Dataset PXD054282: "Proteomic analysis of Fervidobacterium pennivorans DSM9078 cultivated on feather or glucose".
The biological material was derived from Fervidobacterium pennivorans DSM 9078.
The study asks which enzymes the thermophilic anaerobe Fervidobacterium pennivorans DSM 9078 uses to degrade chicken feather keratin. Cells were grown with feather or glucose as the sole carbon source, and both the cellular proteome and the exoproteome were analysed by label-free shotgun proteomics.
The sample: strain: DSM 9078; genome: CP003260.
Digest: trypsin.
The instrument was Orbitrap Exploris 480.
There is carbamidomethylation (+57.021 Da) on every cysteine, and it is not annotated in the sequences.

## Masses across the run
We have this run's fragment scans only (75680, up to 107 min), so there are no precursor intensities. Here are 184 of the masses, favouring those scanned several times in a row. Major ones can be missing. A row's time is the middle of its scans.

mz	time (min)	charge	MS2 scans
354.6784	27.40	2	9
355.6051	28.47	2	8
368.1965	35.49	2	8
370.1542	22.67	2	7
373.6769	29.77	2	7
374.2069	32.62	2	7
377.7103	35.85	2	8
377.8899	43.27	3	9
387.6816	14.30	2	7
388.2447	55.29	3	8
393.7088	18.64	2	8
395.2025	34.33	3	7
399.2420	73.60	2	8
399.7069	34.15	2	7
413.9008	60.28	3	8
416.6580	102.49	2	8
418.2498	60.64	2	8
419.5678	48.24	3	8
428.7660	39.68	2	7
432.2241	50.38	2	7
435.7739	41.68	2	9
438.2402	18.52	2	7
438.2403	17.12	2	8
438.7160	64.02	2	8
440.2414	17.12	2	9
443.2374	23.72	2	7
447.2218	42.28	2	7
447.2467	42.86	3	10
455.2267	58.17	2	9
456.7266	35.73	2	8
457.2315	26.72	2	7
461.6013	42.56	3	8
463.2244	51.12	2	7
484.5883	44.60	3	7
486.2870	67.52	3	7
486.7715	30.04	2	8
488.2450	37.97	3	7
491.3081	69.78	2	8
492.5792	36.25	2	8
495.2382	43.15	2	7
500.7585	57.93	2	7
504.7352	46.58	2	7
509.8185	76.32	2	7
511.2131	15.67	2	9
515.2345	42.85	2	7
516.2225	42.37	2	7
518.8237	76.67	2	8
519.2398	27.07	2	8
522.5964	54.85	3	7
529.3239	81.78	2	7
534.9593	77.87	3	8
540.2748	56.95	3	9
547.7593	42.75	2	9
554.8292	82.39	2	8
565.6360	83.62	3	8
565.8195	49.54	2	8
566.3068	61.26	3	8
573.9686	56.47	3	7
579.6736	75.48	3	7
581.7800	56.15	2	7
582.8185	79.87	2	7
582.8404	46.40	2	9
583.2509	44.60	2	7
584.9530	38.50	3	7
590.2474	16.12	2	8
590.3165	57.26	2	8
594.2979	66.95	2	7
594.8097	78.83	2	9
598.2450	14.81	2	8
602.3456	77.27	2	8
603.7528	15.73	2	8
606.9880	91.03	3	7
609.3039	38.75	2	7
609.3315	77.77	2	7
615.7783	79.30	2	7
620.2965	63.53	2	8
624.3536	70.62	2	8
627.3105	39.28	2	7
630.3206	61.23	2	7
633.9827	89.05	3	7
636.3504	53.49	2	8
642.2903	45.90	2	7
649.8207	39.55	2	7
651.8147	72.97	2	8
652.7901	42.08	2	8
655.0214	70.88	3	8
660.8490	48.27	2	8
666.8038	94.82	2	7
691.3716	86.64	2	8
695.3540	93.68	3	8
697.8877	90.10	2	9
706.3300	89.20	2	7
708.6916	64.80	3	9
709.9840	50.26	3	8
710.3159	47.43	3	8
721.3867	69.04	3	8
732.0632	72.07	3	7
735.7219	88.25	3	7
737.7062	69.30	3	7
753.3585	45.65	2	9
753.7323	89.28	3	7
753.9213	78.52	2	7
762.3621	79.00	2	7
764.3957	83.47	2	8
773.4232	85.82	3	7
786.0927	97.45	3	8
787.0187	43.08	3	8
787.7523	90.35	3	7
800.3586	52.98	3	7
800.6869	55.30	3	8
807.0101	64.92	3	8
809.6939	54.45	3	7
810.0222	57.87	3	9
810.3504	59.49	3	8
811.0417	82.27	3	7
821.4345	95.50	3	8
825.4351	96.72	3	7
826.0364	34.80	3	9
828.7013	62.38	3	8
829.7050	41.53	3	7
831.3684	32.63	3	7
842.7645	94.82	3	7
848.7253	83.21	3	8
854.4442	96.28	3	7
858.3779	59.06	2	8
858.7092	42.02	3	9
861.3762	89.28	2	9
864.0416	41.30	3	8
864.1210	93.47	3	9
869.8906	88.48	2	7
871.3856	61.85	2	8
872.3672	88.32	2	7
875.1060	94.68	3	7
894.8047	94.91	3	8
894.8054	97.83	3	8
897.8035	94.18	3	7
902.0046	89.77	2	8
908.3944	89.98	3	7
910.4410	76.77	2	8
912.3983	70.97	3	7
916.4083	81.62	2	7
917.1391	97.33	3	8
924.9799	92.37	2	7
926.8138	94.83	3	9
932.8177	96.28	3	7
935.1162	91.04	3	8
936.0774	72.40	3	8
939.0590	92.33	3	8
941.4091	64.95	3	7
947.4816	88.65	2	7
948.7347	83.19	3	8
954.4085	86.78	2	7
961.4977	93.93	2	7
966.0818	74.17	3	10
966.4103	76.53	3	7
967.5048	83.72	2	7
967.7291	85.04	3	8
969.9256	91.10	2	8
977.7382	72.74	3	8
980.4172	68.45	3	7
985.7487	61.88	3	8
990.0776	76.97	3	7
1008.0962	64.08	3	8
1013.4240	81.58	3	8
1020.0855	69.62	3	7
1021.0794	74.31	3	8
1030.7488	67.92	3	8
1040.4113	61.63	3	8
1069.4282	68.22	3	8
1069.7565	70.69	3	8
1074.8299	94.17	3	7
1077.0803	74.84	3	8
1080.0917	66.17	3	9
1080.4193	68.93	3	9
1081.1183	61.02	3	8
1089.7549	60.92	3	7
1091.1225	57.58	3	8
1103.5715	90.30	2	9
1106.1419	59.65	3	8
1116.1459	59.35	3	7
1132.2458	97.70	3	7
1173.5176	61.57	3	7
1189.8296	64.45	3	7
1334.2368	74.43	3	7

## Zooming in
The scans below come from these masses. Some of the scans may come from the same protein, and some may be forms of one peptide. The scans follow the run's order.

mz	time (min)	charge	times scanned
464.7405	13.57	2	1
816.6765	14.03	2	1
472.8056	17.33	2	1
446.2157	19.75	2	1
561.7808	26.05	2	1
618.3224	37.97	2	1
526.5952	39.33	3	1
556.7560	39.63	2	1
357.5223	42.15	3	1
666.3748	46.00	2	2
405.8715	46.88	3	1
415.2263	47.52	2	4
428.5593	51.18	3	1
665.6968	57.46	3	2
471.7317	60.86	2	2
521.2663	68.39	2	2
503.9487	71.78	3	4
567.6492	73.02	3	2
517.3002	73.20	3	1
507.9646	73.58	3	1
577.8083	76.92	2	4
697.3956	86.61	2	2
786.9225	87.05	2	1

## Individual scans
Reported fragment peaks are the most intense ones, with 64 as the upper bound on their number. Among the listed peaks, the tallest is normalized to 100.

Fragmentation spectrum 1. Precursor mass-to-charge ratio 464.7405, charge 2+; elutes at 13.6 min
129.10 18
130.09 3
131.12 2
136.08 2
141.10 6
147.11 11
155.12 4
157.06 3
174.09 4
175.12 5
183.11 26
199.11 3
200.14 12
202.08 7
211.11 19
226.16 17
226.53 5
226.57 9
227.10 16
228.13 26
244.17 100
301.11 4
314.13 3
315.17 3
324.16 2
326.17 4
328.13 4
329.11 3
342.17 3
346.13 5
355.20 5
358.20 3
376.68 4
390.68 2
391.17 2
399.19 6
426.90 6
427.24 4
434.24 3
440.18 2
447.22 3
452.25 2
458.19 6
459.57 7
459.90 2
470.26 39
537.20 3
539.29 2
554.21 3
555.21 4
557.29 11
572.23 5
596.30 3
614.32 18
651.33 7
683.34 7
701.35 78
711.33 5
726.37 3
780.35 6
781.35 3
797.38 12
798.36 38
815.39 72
Proposed sequence: INSGSPEPK
Confidence: very high
Peak identities: 147.11 [y1], 244.17 [y2], 470.26 [y4], 557.29 [y5], 614.32 [y6], 701.35 [y7], 815.39 [y8], 228.13 [b2], 315.17 [b3], 129.10 [y1-H2O], 130.09 [y1-NH3], 226.16 [y2-H2O], 355.20 [y3-H2O], 452.25 [y4-H2O], 596.30 [y6-H2O], 683.34 [y7-H2O], 342.17 [y7-H2O++], 797.38 [y8-H2O], 798.36 [y8-NH3], 399.19 [y8-H2O++], 211.11 [b2-NH3], 200.14 [a2], 174.09 [internal-NS-CO], 199.11 [internal-PE-CO], 202.08 [internal-NS], 227.10 [internal-PE], 314.13 [internal-SPE], 324.16 [internal-PEP], 346.13 [internal-NSGS]

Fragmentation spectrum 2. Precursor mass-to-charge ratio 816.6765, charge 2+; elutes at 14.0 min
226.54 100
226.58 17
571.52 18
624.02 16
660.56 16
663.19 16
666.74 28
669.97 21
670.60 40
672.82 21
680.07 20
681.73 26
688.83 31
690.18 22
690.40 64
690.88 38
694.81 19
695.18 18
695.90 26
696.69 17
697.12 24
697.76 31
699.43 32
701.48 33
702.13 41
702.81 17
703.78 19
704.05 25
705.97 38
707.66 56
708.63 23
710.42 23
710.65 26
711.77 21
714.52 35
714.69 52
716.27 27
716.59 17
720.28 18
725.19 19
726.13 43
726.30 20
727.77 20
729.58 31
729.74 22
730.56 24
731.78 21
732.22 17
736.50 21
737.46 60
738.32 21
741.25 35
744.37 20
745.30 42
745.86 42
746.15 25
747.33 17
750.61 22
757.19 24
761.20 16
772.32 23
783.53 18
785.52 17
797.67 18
Proposed sequence: no confident match

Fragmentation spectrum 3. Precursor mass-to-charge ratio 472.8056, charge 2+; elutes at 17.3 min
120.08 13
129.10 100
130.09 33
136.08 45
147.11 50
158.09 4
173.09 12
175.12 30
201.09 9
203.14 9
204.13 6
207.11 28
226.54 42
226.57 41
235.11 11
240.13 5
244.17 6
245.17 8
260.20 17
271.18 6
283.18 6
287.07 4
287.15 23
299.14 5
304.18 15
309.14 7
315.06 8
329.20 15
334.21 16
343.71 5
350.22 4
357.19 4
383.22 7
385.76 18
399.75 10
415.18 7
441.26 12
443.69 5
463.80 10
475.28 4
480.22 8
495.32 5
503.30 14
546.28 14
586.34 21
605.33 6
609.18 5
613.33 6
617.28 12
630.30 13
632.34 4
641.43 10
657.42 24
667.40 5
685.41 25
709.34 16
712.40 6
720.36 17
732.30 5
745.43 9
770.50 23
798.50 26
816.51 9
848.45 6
Proposed sequence: FRPGKVLK
Confidence: low
Peak identities: 147.11 [y1], 260.20 [y2], 641.43 [y6], 304.18 [b2], 586.34 [b5], 685.41 [b6], 798.50 [b7], 399.75 [b7++], 129.10 [y1-H2O], 130.09 [y1-NH3], 287.15 [b2-NH3], 383.22 [b3-H2O], 667.40 [b6-H2O], 334.21 [b6-H2O++], 657.42 [a6], 770.50 [a7], 463.80 [parent-H2O++], 283.18 [internal-PGK], 495.32 [internal-PGKVL], 120.08 [F immonium]

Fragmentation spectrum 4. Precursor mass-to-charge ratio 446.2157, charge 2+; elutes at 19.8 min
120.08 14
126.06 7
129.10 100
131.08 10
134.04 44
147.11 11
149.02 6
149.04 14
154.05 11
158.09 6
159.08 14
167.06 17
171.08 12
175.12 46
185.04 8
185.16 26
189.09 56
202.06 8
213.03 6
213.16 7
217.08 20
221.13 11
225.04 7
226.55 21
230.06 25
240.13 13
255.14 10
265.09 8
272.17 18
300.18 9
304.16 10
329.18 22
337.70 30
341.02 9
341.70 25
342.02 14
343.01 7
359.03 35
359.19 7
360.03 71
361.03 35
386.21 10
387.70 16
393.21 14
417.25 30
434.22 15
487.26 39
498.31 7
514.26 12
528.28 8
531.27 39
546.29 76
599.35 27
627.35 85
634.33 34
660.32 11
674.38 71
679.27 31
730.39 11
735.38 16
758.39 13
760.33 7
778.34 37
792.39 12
Proposed sequence: IVREEMD
Confidence: high
Peak identities: 134.04 [y1], 265.09 [y2], 679.27 [y5], 778.34 [y6], 213.16 [b2], 498.31 [b4], 627.35 [b5], 758.39 [b6], 760.33 [y6-H2O], 185.16 [a2], 599.35 [a5], 730.39 [a6]

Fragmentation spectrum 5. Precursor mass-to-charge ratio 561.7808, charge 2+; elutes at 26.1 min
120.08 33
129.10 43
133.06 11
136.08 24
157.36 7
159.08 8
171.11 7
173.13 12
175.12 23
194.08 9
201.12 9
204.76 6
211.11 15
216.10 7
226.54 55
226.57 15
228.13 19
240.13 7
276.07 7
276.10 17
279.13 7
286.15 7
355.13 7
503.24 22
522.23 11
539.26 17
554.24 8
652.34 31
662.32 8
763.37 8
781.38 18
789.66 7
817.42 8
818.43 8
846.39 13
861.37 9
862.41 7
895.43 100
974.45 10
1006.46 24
Proposed sequence: VQNELNSYR
Confidence: very high
Peak identities: 175.12 [y1], 539.26 [y4], 652.34 [y5], 781.38 [y6], 895.43 [y7], 228.13 [b2], 522.23 [y4-NH3], 763.37 [y6-H2O], 1006.46 [y8-NH3], 503.24 [y8-H2O++], 211.11 [b2-NH3], 136.08 [Y immonium]

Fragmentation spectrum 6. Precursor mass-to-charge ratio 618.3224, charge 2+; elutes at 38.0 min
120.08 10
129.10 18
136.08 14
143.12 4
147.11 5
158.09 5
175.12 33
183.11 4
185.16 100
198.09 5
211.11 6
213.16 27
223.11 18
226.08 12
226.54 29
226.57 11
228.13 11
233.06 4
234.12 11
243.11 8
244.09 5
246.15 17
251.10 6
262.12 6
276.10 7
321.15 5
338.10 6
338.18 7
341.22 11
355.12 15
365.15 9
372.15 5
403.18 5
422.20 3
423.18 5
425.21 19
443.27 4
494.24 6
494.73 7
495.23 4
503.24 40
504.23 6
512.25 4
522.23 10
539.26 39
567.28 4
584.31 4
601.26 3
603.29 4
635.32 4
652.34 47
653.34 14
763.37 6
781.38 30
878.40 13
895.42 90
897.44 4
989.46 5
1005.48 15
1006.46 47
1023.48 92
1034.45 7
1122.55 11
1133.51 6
Relative to scan 5, the neutral mass is about 113.08 Da heavier. Recurring here: that scan's y1, y4, y5, y6 and y7. Moved by the same mass: scan 5's b2 to 341.22 (b3 here).
Proposed sequence: LVQNELNSYR
Confidence: very high
Peak identities: 175.12 [y1], 338.18 [y2], 425.21 [y3], 539.26 [y4], 652.34 [y5], 781.38 [y6], 895.42 [y7], 1023.48 [y8], 512.25 [y8++], 1122.55 [y9], 213.16 [b2], 341.22 [b3], 584.31 [b5], 158.09 [y1-NH3], 321.15 [y2-NH3], 522.23 [y4-NH3], 635.32 [y5-NH3], 763.37 [y6-H2O], 878.40 [y7-NH3], 1005.48 [y8-H2O], 1006.46 [y8-NH3], 503.24 [y8-H2O++], 567.28 [b5-NH3], 185.16 [a2], 223.11 [internal-SY-CO], 226.08 [internal-NE-H2O], 228.13 [internal-VQ], 243.11 [internal-QN], 244.09 [internal-NE], 251.10 [internal-SY], 365.15 [internal-NSY], 136.08 [Y immonium]

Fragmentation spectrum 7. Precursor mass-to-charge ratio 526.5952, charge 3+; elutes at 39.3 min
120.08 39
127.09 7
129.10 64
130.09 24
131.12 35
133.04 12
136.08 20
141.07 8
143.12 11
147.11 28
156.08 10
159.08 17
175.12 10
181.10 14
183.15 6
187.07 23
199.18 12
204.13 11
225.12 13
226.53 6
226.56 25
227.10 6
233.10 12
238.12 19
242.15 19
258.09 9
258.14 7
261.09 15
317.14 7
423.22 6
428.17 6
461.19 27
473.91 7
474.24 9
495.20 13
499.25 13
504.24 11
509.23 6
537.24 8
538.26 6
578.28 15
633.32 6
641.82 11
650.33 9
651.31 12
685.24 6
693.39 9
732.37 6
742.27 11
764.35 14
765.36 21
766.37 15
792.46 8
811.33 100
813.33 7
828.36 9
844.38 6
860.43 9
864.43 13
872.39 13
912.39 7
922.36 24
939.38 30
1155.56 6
Proposed sequence: TGHQFRIEADFEK
Confidence: high
Peak identities: 147.11 [y1], 423.22 [y3], 538.26 [y4], 641.82 [y10++], 473.91 [y11+++], 159.08 [b2], 1155.56 [b10], 578.28 [b10++], 129.10 [y1-H2O], 130.09 [y1-NH3], 258.14 [y2-H2O], 633.32 [y10-NH3++], 141.07 [b2-H2O], 120.08 [F immonium]

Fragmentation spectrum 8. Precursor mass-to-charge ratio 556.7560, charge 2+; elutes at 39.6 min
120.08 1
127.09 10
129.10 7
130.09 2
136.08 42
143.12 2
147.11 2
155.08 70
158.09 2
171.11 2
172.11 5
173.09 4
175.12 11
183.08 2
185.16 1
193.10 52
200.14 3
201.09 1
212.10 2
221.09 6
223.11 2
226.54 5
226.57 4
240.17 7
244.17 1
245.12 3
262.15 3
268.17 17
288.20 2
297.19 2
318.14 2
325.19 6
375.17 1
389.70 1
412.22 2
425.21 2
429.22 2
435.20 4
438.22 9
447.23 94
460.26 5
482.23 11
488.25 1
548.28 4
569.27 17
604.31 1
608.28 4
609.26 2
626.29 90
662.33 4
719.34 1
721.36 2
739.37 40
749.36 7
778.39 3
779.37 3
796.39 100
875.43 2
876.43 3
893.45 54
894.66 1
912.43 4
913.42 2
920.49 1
Proposed sequence: EAYSNIMER
Confidence: high
Peak identities: 175.12 [y1], 435.20 [y3], 662.33 [y5], 749.36 [y6], 912.43 [y7], 201.09 [b2], 158.09 [y1-NH3], 183.08 [b2-H2O], 173.09 [a2], 136.08 [Y immonium]

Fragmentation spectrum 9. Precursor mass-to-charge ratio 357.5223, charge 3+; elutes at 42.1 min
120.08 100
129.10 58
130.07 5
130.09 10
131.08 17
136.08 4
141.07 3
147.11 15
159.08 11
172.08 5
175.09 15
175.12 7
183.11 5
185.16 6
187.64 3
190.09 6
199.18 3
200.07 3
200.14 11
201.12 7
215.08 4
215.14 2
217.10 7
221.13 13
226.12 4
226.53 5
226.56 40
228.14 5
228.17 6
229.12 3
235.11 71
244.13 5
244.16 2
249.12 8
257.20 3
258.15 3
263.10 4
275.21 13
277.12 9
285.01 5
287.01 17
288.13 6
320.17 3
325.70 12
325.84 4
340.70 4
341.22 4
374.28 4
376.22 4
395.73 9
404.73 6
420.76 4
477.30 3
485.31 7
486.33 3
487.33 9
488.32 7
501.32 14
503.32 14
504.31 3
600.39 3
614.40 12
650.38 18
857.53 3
Proposed sequence: DFGTFEVKK
Confidence: very high
Peak identities: 147.11 [y1], 275.21 [y2], 374.28 [y3], 187.64 [y3++], 503.32 [y4], 650.38 [y5], 325.70 [y5++], 376.22 [y6++], 404.73 [y7++], 263.10 [b2], 129.10 [y1-H2O], 130.09 [y1-NH3], 257.20 [y2-H2O], 485.31 [y4-H2O], 395.73 [y7-H2O++], 235.11 [a2], 131.08 [internal-GT-CO], 141.07 [internal-GT-H2O], 159.08 [internal-GT], 201.12 [internal-EV-CO], 221.13 [internal-TF-CO], 228.17 [internal-VK], 229.12 [internal-EV], 249.12 [internal-TF], 277.12 [internal-FE], 120.08 [F immonium]

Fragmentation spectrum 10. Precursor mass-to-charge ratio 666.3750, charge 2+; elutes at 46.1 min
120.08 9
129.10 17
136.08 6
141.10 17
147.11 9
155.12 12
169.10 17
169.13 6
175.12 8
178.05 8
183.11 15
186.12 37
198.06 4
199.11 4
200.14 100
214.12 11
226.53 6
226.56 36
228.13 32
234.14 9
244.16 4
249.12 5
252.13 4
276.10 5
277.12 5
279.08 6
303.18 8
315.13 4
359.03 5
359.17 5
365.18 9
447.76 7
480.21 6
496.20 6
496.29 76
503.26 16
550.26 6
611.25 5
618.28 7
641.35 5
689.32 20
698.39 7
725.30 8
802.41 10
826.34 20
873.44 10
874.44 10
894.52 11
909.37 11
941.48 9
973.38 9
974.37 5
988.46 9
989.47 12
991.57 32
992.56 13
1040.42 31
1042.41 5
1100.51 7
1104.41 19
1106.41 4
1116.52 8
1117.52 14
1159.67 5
Proposed sequence: ATPAPPVGPALGQR
Confidence: high
Peak identities: 175.12 [y1], 303.18 [y2], 698.39 [y7], 894.52 [y9], 447.76 [y9++], 991.57 [y10], 496.29 [y10++], 1159.67 [y12], 252.13 [b3-H2O]
Apparently also in the isolation window: NIMM(+15.99)TNMDMSK/2 at m/z 666.28, with 147.11 [y1], 228.13 [b2], 234.14 [y2], 365.18 [y3], 480.21 [y4], 611.25 [y5], 725.30 [y6], 826.34 [y7], 973.38 [y8], 1104.41 [y9]

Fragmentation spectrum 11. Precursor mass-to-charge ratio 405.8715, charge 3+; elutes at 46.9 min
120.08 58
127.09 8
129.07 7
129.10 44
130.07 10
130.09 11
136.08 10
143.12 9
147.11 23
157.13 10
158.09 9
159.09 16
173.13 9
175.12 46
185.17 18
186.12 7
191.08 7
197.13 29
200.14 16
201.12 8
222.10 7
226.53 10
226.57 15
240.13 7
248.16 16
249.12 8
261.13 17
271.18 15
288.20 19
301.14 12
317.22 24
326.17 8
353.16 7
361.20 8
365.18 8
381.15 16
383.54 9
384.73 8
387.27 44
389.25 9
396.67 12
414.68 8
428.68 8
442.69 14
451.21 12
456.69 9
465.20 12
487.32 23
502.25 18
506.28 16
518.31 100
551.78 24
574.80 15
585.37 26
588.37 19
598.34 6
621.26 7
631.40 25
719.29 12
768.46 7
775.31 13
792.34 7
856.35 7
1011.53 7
Proposed sequence: DDRSFTFVTK
Confidence: low
Peak identities: 147.11 [y1], 248.16 [y2], 621.26 [b5], 129.10 [y1-H2O], 130.09 [y1-NH3], 120.08 [F immonium]

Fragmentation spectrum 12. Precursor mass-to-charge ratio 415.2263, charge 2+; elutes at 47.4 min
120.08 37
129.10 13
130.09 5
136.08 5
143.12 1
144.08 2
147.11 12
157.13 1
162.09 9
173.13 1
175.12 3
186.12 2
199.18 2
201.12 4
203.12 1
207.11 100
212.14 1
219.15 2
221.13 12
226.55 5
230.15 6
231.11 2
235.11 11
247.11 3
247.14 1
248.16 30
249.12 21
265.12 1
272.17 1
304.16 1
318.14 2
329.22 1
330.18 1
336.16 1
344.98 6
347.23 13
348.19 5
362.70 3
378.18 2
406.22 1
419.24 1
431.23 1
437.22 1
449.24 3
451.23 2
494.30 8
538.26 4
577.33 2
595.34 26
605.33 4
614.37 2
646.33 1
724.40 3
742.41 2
Proposed sequence: SFTFVTK
Confidence: very high
Peak identities: 147.11 [y1], 248.16 [y2], 347.23 [y3], 494.30 [y4], 595.34 [y5], 742.41 [y6], 235.11 [b2], 336.16 [b3], 129.10 [y1-H2O], 130.09 [y1-NH3], 230.15 [y2-H2O], 329.22 [y3-H2O], 577.33 [y5-H2O], 724.40 [y6-H2O], 362.70 [y6-H2O++], 318.14 [b3-H2O], 207.11 [a2], 406.22 [parent-H2O++], 173.13 [internal-VT-CO], 201.12 [internal-VT], 219.15 [internal-FV-CO], 221.13 [internal-FT-CO], 231.11 [internal-FT-H2O], 247.14 [internal-FV], 249.12 [internal-FT], 330.18 [internal-TFV-H2O], 348.19 [internal-TFV], 449.24 [internal-TFVT], 120.08 [F immonium]

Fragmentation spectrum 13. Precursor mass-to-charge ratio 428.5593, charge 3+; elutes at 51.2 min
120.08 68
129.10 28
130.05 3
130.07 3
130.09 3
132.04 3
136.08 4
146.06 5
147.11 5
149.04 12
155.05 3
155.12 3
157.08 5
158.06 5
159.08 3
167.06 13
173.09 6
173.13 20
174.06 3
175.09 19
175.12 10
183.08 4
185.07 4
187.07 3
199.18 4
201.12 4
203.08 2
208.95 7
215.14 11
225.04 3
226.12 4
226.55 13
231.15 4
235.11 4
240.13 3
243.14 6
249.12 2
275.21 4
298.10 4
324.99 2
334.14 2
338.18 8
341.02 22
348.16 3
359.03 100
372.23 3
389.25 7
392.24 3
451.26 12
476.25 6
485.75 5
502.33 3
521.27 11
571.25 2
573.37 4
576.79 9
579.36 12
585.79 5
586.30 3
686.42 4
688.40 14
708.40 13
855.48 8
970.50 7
Proposed sequence: IEADFEKIYR
Confidence: very high
Peak identities: 175.12 [y1], 338.18 [y2], 451.26 [y3], 579.36 [y4], 708.40 [y5], 855.48 [y6], 970.50 [y7], 485.75 [y7++], 521.27 [y8++], 585.79 [y9++], 576.79 [y9-H2O++], 215.14 [a2], 334.14 [internal-ADF], 120.08 [F immonium], 136.08 [Y immonium]

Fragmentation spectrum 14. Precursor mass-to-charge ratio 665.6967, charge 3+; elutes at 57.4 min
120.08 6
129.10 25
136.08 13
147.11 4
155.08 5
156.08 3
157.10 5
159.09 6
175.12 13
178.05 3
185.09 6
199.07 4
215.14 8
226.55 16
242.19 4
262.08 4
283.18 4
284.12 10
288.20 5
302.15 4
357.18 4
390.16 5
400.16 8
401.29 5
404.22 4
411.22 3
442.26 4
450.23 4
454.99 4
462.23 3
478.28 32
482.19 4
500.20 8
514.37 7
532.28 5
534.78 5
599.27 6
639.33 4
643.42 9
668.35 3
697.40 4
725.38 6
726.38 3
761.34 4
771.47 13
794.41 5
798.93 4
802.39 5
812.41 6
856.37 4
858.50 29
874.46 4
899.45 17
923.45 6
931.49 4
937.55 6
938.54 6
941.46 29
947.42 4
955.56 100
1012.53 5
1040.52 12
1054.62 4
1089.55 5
Proposed sequence: LKEAPADSEVPSQELLIR
Confidence: very high
Peak identities: 175.12 [y1], 288.20 [y2], 401.29 [y3], 514.37 [y4], 643.42 [y5], 771.47 [y6], 858.50 [y7], 955.56 [y8], 478.28 [y8++], 1054.62 [y9], 242.19 [b2], 442.26 [b4], 725.38 [b7], 812.41 [b8], 941.46 [b9], 1040.52 [b10], 937.55 [y8-H2O], 938.54 [y8-NH3], 794.41 [b8-H2O], 923.45 [b9-H2O], 462.23 [b9-H2O++], 1012.53 [a10], 157.10 [internal-PS-CO], 185.09 [internal-PS], 284.12 [internal-PAD], 500.20 [internal-PADSE], 599.27 [internal-PADSEV]

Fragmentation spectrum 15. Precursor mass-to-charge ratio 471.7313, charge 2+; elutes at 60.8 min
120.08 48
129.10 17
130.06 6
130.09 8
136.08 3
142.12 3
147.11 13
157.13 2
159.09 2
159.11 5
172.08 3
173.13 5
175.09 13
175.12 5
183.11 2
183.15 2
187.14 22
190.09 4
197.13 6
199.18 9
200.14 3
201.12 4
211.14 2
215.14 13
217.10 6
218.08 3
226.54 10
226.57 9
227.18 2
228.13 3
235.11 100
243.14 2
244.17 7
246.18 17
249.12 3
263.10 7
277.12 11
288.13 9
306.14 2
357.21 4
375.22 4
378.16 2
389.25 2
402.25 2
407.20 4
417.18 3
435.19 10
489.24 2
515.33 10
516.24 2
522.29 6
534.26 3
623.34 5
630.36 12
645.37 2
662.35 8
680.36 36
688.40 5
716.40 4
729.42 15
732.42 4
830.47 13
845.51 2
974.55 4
Compared with scan 9, this peptide measures about 128.10 Da lighter. Shared peaks include that scan's b2 and y1. Moved by the same mass: scan 9's y3 to 246.18 (y2 here), y4 to 375.22 (y3 here), y5 to 522.29 (y4 here).
Proposed sequence: DFGTFEVK
Confidence: very high
Peak identities: 147.11 [y1], 246.18 [y2], 375.22 [y3], 522.29 [y4], 623.34 [y5], 680.36 [y6], 263.10 [b2], 129.10 [y1-H2O], 130.09 [y1-NH3], 357.21 [y3-H2O], 662.35 [y6-H2O], 235.11 [a2], 249.12 [internal-TF], 277.12 [internal-FE], 288.13 [internal-FGT-H2O], 306.14 [internal-FGT], 378.16 [internal-TFE], 435.19 [internal-GTFE], 120.08 [F immonium]

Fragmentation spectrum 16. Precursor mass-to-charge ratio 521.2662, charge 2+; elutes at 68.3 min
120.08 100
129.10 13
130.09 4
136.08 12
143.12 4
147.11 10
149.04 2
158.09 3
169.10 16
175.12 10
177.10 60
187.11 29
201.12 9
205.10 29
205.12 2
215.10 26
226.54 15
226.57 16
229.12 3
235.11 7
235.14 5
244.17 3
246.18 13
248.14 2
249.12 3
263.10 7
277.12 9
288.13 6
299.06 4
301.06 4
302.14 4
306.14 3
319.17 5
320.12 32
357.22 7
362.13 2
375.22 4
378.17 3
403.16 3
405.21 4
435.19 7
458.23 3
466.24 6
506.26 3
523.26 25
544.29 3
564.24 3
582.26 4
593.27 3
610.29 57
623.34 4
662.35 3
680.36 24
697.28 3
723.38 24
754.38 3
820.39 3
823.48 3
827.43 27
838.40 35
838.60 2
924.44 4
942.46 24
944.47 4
Compared with scan 15, the neutral mass is about 99.07 Da heavier. Shared peaks include that scan's y1, y2, y3, y5 and y6.
Proposed sequence: VDFGTFEVK
Confidence: very high
Peak identities: 147.11 [y1], 246.18 [y2], 375.22 [y3], 623.34 [y5], 680.36 [y6], 827.43 [y7], 942.46 [y8], 215.10 [b2], 129.10 [y1-H2O], 130.09 [y1-NH3], 357.22 [y3-H2O], 662.35 [y6-H2O], 405.21 [y7-H2O++], 924.44 [y8-H2O], 187.11 [a2], 288.13 [internal-FGT-H2O], 306.14 [internal-FGT], 320.12 [internal-DFG], 378.17 [internal-TFE], 435.19 [internal-GTFE], 120.08 [F immonium]

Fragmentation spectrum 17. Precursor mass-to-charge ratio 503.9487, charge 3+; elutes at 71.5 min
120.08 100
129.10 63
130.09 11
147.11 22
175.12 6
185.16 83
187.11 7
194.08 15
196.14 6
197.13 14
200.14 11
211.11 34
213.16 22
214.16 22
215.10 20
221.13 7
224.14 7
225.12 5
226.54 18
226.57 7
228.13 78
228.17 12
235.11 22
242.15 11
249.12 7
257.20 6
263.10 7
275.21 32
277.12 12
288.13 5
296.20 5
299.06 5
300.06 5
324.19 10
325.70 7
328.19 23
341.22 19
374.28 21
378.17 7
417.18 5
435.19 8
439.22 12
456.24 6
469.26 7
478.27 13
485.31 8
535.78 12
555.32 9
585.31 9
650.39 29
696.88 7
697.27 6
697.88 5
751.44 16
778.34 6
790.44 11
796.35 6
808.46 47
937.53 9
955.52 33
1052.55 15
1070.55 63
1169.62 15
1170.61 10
Relative to scan 9, the neutral mass is about 439.28 Da heavier. Recurring here: scan 9's y1, y2, y3, y5 and y5++.
Proposed sequence: VQLVDFGTFEVKK
Confidence: very high
Peak identities: 147.11 [y1], 275.21 [y2], 374.28 [y3], 650.39 [y5], 325.70 [y5++], 751.44 [y6], 808.46 [y7], 955.52 [y8], 478.27 [y8++], 1070.55 [y9], 535.78 [y9++], 1169.62 [y10], 585.31 [y10++], 228.13 [b2], 341.22 [b3], 555.32 [b5], 129.10 [y1-H2O], 130.09 [y1-NH3], 257.20 [y2-H2O], 485.31 [y4-H2O], 790.44 [y7-H2O], 469.26 [y8-H2O++], 1052.55 [y9-H2O], 696.88 [y12-H2O++], 211.11 [b2-NH3], 324.19 [b3-NH3], 200.14 [a2], 185.16 [internal-LV-CO], 187.11 [internal-VD-CO], 213.16 [internal-LV], 214.16 [internal-QL-CO], 215.10 [internal-VD], 221.13 [internal-TF-CO], 228.17 [internal-VK], 235.11 [internal-DF-CO], 242.15 [internal-QL], 249.12 [internal-TF], 263.10 [internal-DF], 277.12 [internal-FE], 328.19 [internal-LVD], 378.17 [internal-TFE], 435.19 [internal-GTFE], 456.24 [internal-QLVD], 120.08 [F immonium]

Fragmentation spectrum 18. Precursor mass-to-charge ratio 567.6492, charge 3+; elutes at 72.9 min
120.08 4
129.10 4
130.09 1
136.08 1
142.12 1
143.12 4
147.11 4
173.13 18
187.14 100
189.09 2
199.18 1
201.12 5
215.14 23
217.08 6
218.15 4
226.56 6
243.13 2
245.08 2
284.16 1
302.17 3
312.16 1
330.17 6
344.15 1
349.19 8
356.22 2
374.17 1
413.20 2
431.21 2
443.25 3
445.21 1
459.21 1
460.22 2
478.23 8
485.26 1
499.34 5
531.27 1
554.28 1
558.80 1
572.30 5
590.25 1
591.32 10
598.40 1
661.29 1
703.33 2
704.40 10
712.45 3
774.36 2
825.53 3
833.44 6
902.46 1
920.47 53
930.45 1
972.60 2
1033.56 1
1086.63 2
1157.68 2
Proposed sequence: TVEDVANFLNVPVRK
Confidence: very high
Peak identities: 147.11 [y1], 499.34 [y4], 598.40 [y5], 712.45 [y6], 825.53 [y7], 972.60 [y8], 1086.63 [y9], 1157.68 [y10], 201.12 [b2], 330.17 [b3], 129.10 [y1-H2O], 130.09 [y1-NH3], 312.16 [b3-H2O], 173.13 [a2], 302.17 [a3], 120.08 [F immonium]
Apparently also in the isolation window: TLSEIIEMAK/2 at m/z 567.81, with 215.14 [b2], 218.15 [y2], 349.19 [y3], 431.21 [b4], 478.23 [y4], 591.32 [y5], 704.40 [y6], 833.44 [y7], 920.47 [y8], 1033.56 [y9]

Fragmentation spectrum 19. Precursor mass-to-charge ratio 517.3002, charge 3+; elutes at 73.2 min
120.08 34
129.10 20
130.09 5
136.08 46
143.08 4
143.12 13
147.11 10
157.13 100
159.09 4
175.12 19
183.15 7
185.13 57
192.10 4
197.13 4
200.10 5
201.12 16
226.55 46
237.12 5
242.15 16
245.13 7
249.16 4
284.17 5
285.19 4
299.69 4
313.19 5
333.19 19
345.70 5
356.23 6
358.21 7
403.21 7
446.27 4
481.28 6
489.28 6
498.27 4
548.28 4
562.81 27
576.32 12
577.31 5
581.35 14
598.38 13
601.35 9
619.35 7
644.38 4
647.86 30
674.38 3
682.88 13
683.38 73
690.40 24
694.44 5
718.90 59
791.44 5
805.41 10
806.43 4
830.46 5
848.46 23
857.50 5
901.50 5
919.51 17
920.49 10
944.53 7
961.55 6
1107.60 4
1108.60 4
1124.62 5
Proposed sequence: IAAGIYSYLPLGRR
Confidence: very high
Peak identities: 175.12 [y1], 598.38 [y5], 299.69 [y5++], 356.23 [y6++], 961.55 [y8], 481.28 [y8++], 1124.62 [y9], 562.81 [y9++], 619.35 [y10++], 647.86 [y11++], 683.38 [y12++], 718.90 [y13++], 185.13 [b2], 313.19 [b4], 581.35 [y5-NH3], 694.44 [y6-NH3], 857.50 [y7-NH3], 944.53 [y8-NH3], 1107.60 [y9-NH3], 674.38 [y12-H2O++], 157.13 [a2], 285.19 [a4], 143.08 [internal-AA], 200.10 [internal-AAG], 242.15 [internal-AGI], 136.08 [Y immonium], 1108.60 [y9-NH3 isotope]

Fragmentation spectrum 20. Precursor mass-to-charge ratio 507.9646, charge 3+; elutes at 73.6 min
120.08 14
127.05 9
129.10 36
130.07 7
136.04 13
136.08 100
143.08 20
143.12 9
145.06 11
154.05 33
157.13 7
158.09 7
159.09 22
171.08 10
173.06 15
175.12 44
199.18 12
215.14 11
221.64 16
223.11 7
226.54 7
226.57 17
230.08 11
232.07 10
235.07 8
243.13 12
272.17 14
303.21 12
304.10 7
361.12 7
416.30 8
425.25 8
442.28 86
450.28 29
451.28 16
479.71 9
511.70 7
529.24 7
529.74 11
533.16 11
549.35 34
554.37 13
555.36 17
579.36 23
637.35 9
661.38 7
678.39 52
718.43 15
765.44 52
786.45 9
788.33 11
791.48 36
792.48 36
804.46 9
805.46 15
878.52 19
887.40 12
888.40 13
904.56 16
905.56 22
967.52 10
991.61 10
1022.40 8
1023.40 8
Proposed sequence: KIAAGIYSYLPLGR
Confidence: high
Peak identities: 175.12 [y1], 442.28 [y4], 221.64 [y4++], 555.36 [y5], 718.43 [y6], 805.46 [y7], 554.37 [b6], 804.46 [b8], 967.52 [b9], 158.09 [y1-NH3], 425.25 [y4-NH3], 786.45 [b8-H2O], 136.08 [Y immonium]

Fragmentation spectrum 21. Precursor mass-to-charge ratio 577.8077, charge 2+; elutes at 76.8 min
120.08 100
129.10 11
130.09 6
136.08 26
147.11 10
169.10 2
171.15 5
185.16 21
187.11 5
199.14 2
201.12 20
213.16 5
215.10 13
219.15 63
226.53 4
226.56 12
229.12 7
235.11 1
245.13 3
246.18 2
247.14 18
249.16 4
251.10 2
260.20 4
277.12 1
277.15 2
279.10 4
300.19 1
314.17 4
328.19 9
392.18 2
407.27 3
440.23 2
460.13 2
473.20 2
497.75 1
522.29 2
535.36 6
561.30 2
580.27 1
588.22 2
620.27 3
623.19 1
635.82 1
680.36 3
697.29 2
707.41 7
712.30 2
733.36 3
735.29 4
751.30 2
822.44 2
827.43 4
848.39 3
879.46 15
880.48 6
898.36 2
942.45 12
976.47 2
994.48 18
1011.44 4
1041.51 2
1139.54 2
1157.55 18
Against scan 16, the neutral mass is about 113.08 Da heavier. Recurring here: scan 16's y1, y2, y6, y7 and y8. Moved by the same mass: that scan's b2 to 328.19 (b3 here).
Proposed sequence: LVDFGTFEVK
Confidence: high
Peak identities: 147.11 [y1], 246.18 [y2], 522.29 [y4], 680.36 [y6], 827.43 [y7], 942.45 [y8], 213.16 [b2], 328.19 [b3], 129.10 [y1-H2O], 130.09 [y1-NH3], 185.16 [a2], 300.19 [a3], 120.08 [F immonium]

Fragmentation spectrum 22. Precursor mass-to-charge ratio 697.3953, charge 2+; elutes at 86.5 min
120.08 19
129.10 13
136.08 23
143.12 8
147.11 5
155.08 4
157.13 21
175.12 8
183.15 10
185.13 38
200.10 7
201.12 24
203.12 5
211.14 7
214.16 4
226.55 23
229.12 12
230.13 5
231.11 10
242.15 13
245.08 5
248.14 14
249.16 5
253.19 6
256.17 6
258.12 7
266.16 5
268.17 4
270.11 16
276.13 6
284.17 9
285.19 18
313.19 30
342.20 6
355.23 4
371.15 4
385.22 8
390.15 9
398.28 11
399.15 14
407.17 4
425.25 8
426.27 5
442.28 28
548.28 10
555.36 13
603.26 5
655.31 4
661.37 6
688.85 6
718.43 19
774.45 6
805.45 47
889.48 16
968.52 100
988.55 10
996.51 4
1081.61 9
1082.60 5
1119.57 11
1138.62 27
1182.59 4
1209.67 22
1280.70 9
Relative to scan 20, this peptide measures about 128.10 Da lighter. The peaks in common include scan 20's y1, y4, y5, y6 and y7. Shifted by that mass: that scan's b6 to 426.27 (b5 here).
Proposed sequence: IAAGIYSYLPLGR
Confidence: very high
Peak identities: 175.12 [y1], 442.28 [y4], 555.36 [y5], 718.43 [y6], 805.45 [y7], 968.52 [y8], 1081.61 [y9], 1138.62 [y10], 1209.67 [y11], 1280.70 [y12], 185.13 [b2], 256.17 [b3], 313.19 [b4], 426.27 [b5], 425.25 [y4-NH3], 157.13 [a2], 285.19 [a4], 398.28 [a5], 183.15 [internal-LP-CO], 200.10 [internal-AAG], 211.14 [internal-LP], 242.15 [internal-AGI], 268.17 [internal-PLG], 136.08 [Y immonium]

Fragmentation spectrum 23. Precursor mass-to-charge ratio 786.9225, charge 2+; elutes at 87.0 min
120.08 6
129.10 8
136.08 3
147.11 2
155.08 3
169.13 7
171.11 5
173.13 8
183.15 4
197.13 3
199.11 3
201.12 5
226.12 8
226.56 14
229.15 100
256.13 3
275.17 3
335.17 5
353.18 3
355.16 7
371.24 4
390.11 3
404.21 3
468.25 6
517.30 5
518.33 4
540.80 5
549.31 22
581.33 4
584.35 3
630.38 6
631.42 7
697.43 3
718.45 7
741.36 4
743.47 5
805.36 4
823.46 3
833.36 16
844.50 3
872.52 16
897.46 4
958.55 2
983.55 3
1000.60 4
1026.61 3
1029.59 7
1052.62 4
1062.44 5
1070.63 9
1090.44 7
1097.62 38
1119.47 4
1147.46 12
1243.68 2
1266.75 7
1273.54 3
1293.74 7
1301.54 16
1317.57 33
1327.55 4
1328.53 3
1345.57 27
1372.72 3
Relative to scan 18, this peptide measures about 128.10 Da lighter. Shared peaks include scan 18's b2. Shifted by that mass: scan 18's y4 to 371.24 (y3 here), y6 to 584.35 (y5 here), y7 to 697.43 (y6 here), y8 to 844.50 (y7 here), y9 to 958.55 (y8 here).
Proposed sequence: TVEDVANFLNVPVR
Confidence: high
Peak identities: 371.24 [y3], 584.35 [y5], 697.43 [y6], 844.50 [y7], 958.55 [y8], 1029.59 [y9], 1243.68 [y11], 1372.72 [y12], 201.12 [b2], 173.13 [a2], 120.08 [F immonium]

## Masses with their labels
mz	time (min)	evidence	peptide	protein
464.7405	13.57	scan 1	INSGSPEPK	rplK
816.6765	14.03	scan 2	unknown	-
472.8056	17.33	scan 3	FRPGKVLK (only a guess)	Bacterial nucleoid DNA-binding protein (H9U9H9), if the peptide is right
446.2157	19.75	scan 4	IVREEMD	proS
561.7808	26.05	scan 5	VQNELNSYR	proS
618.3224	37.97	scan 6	LVQNELNSYR	proS
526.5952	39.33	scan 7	TGHQFRIEADFEK	proS
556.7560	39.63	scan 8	EAYSNIMER	proS
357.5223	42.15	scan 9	DFGTFEVKK	Bacterial nucleoid DNA-binding protein (H9U9H9)
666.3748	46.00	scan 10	ATPAPPVGPALGQR	rplK
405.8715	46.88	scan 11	DDRSFTFVTK (uncertain)	rplK, if the peptide is right
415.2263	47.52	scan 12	SFTFVTK	rplK
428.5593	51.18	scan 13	IEADFEKIYR	proS
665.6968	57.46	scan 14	LKEAPADSEVPSQELLIR	proS
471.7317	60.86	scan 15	DFGTFEVK	Bacterial nucleoid DNA-binding protein (H9U9H9)
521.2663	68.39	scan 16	VDFGTFEVK	Bacterial nucleoid DNA-binding protein (H9U9H9)
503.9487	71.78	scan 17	VQLVDFGTFEVKK	Bacterial nucleoid DNA-binding protein (H9U9H9)
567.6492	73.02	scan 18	TVEDVANFLNVPVRK	proS
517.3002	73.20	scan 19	IAAGIYSYLPLGRR	proS
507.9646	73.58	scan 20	KIAAGIYSYLPLGR	proS
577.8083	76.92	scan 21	LVDFGTFEVK	Bacterial nucleoid DNA-binding protein (H9U9H9)
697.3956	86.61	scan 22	IAAGIYSYLPLGR	proS
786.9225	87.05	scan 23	TVEDVANFLNVPVR	proS

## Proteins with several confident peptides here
- Scans 1, 10 and 12: 3 peptides of Large ribosomal subunit protein uL11 (rplK, H9UCM7). These scans cover residues 18-31, 65-71 and 85-93 of its 141 residues. Scan 11 may belong here too.
- Scans 4, 5, 6, 7, 8, 13, 14, 18, 19, 20, 22 and 23: 12 peptides of Proline--tRNA ligase (proS, H9UAR4). These scans cover residues 11-28, 34-48, 56-62, 117-126, 179-187, 261-275 and 542-557 of its 572 residues.
- Scans 9, 15, 16, 17 and 21: 5 peptides of Bacterial nucleoid DNA-binding protein (Ferpe_0009, H9U9H9). These scans cover residues 42-54 of its 91 residues. Scan 3 may belong here too.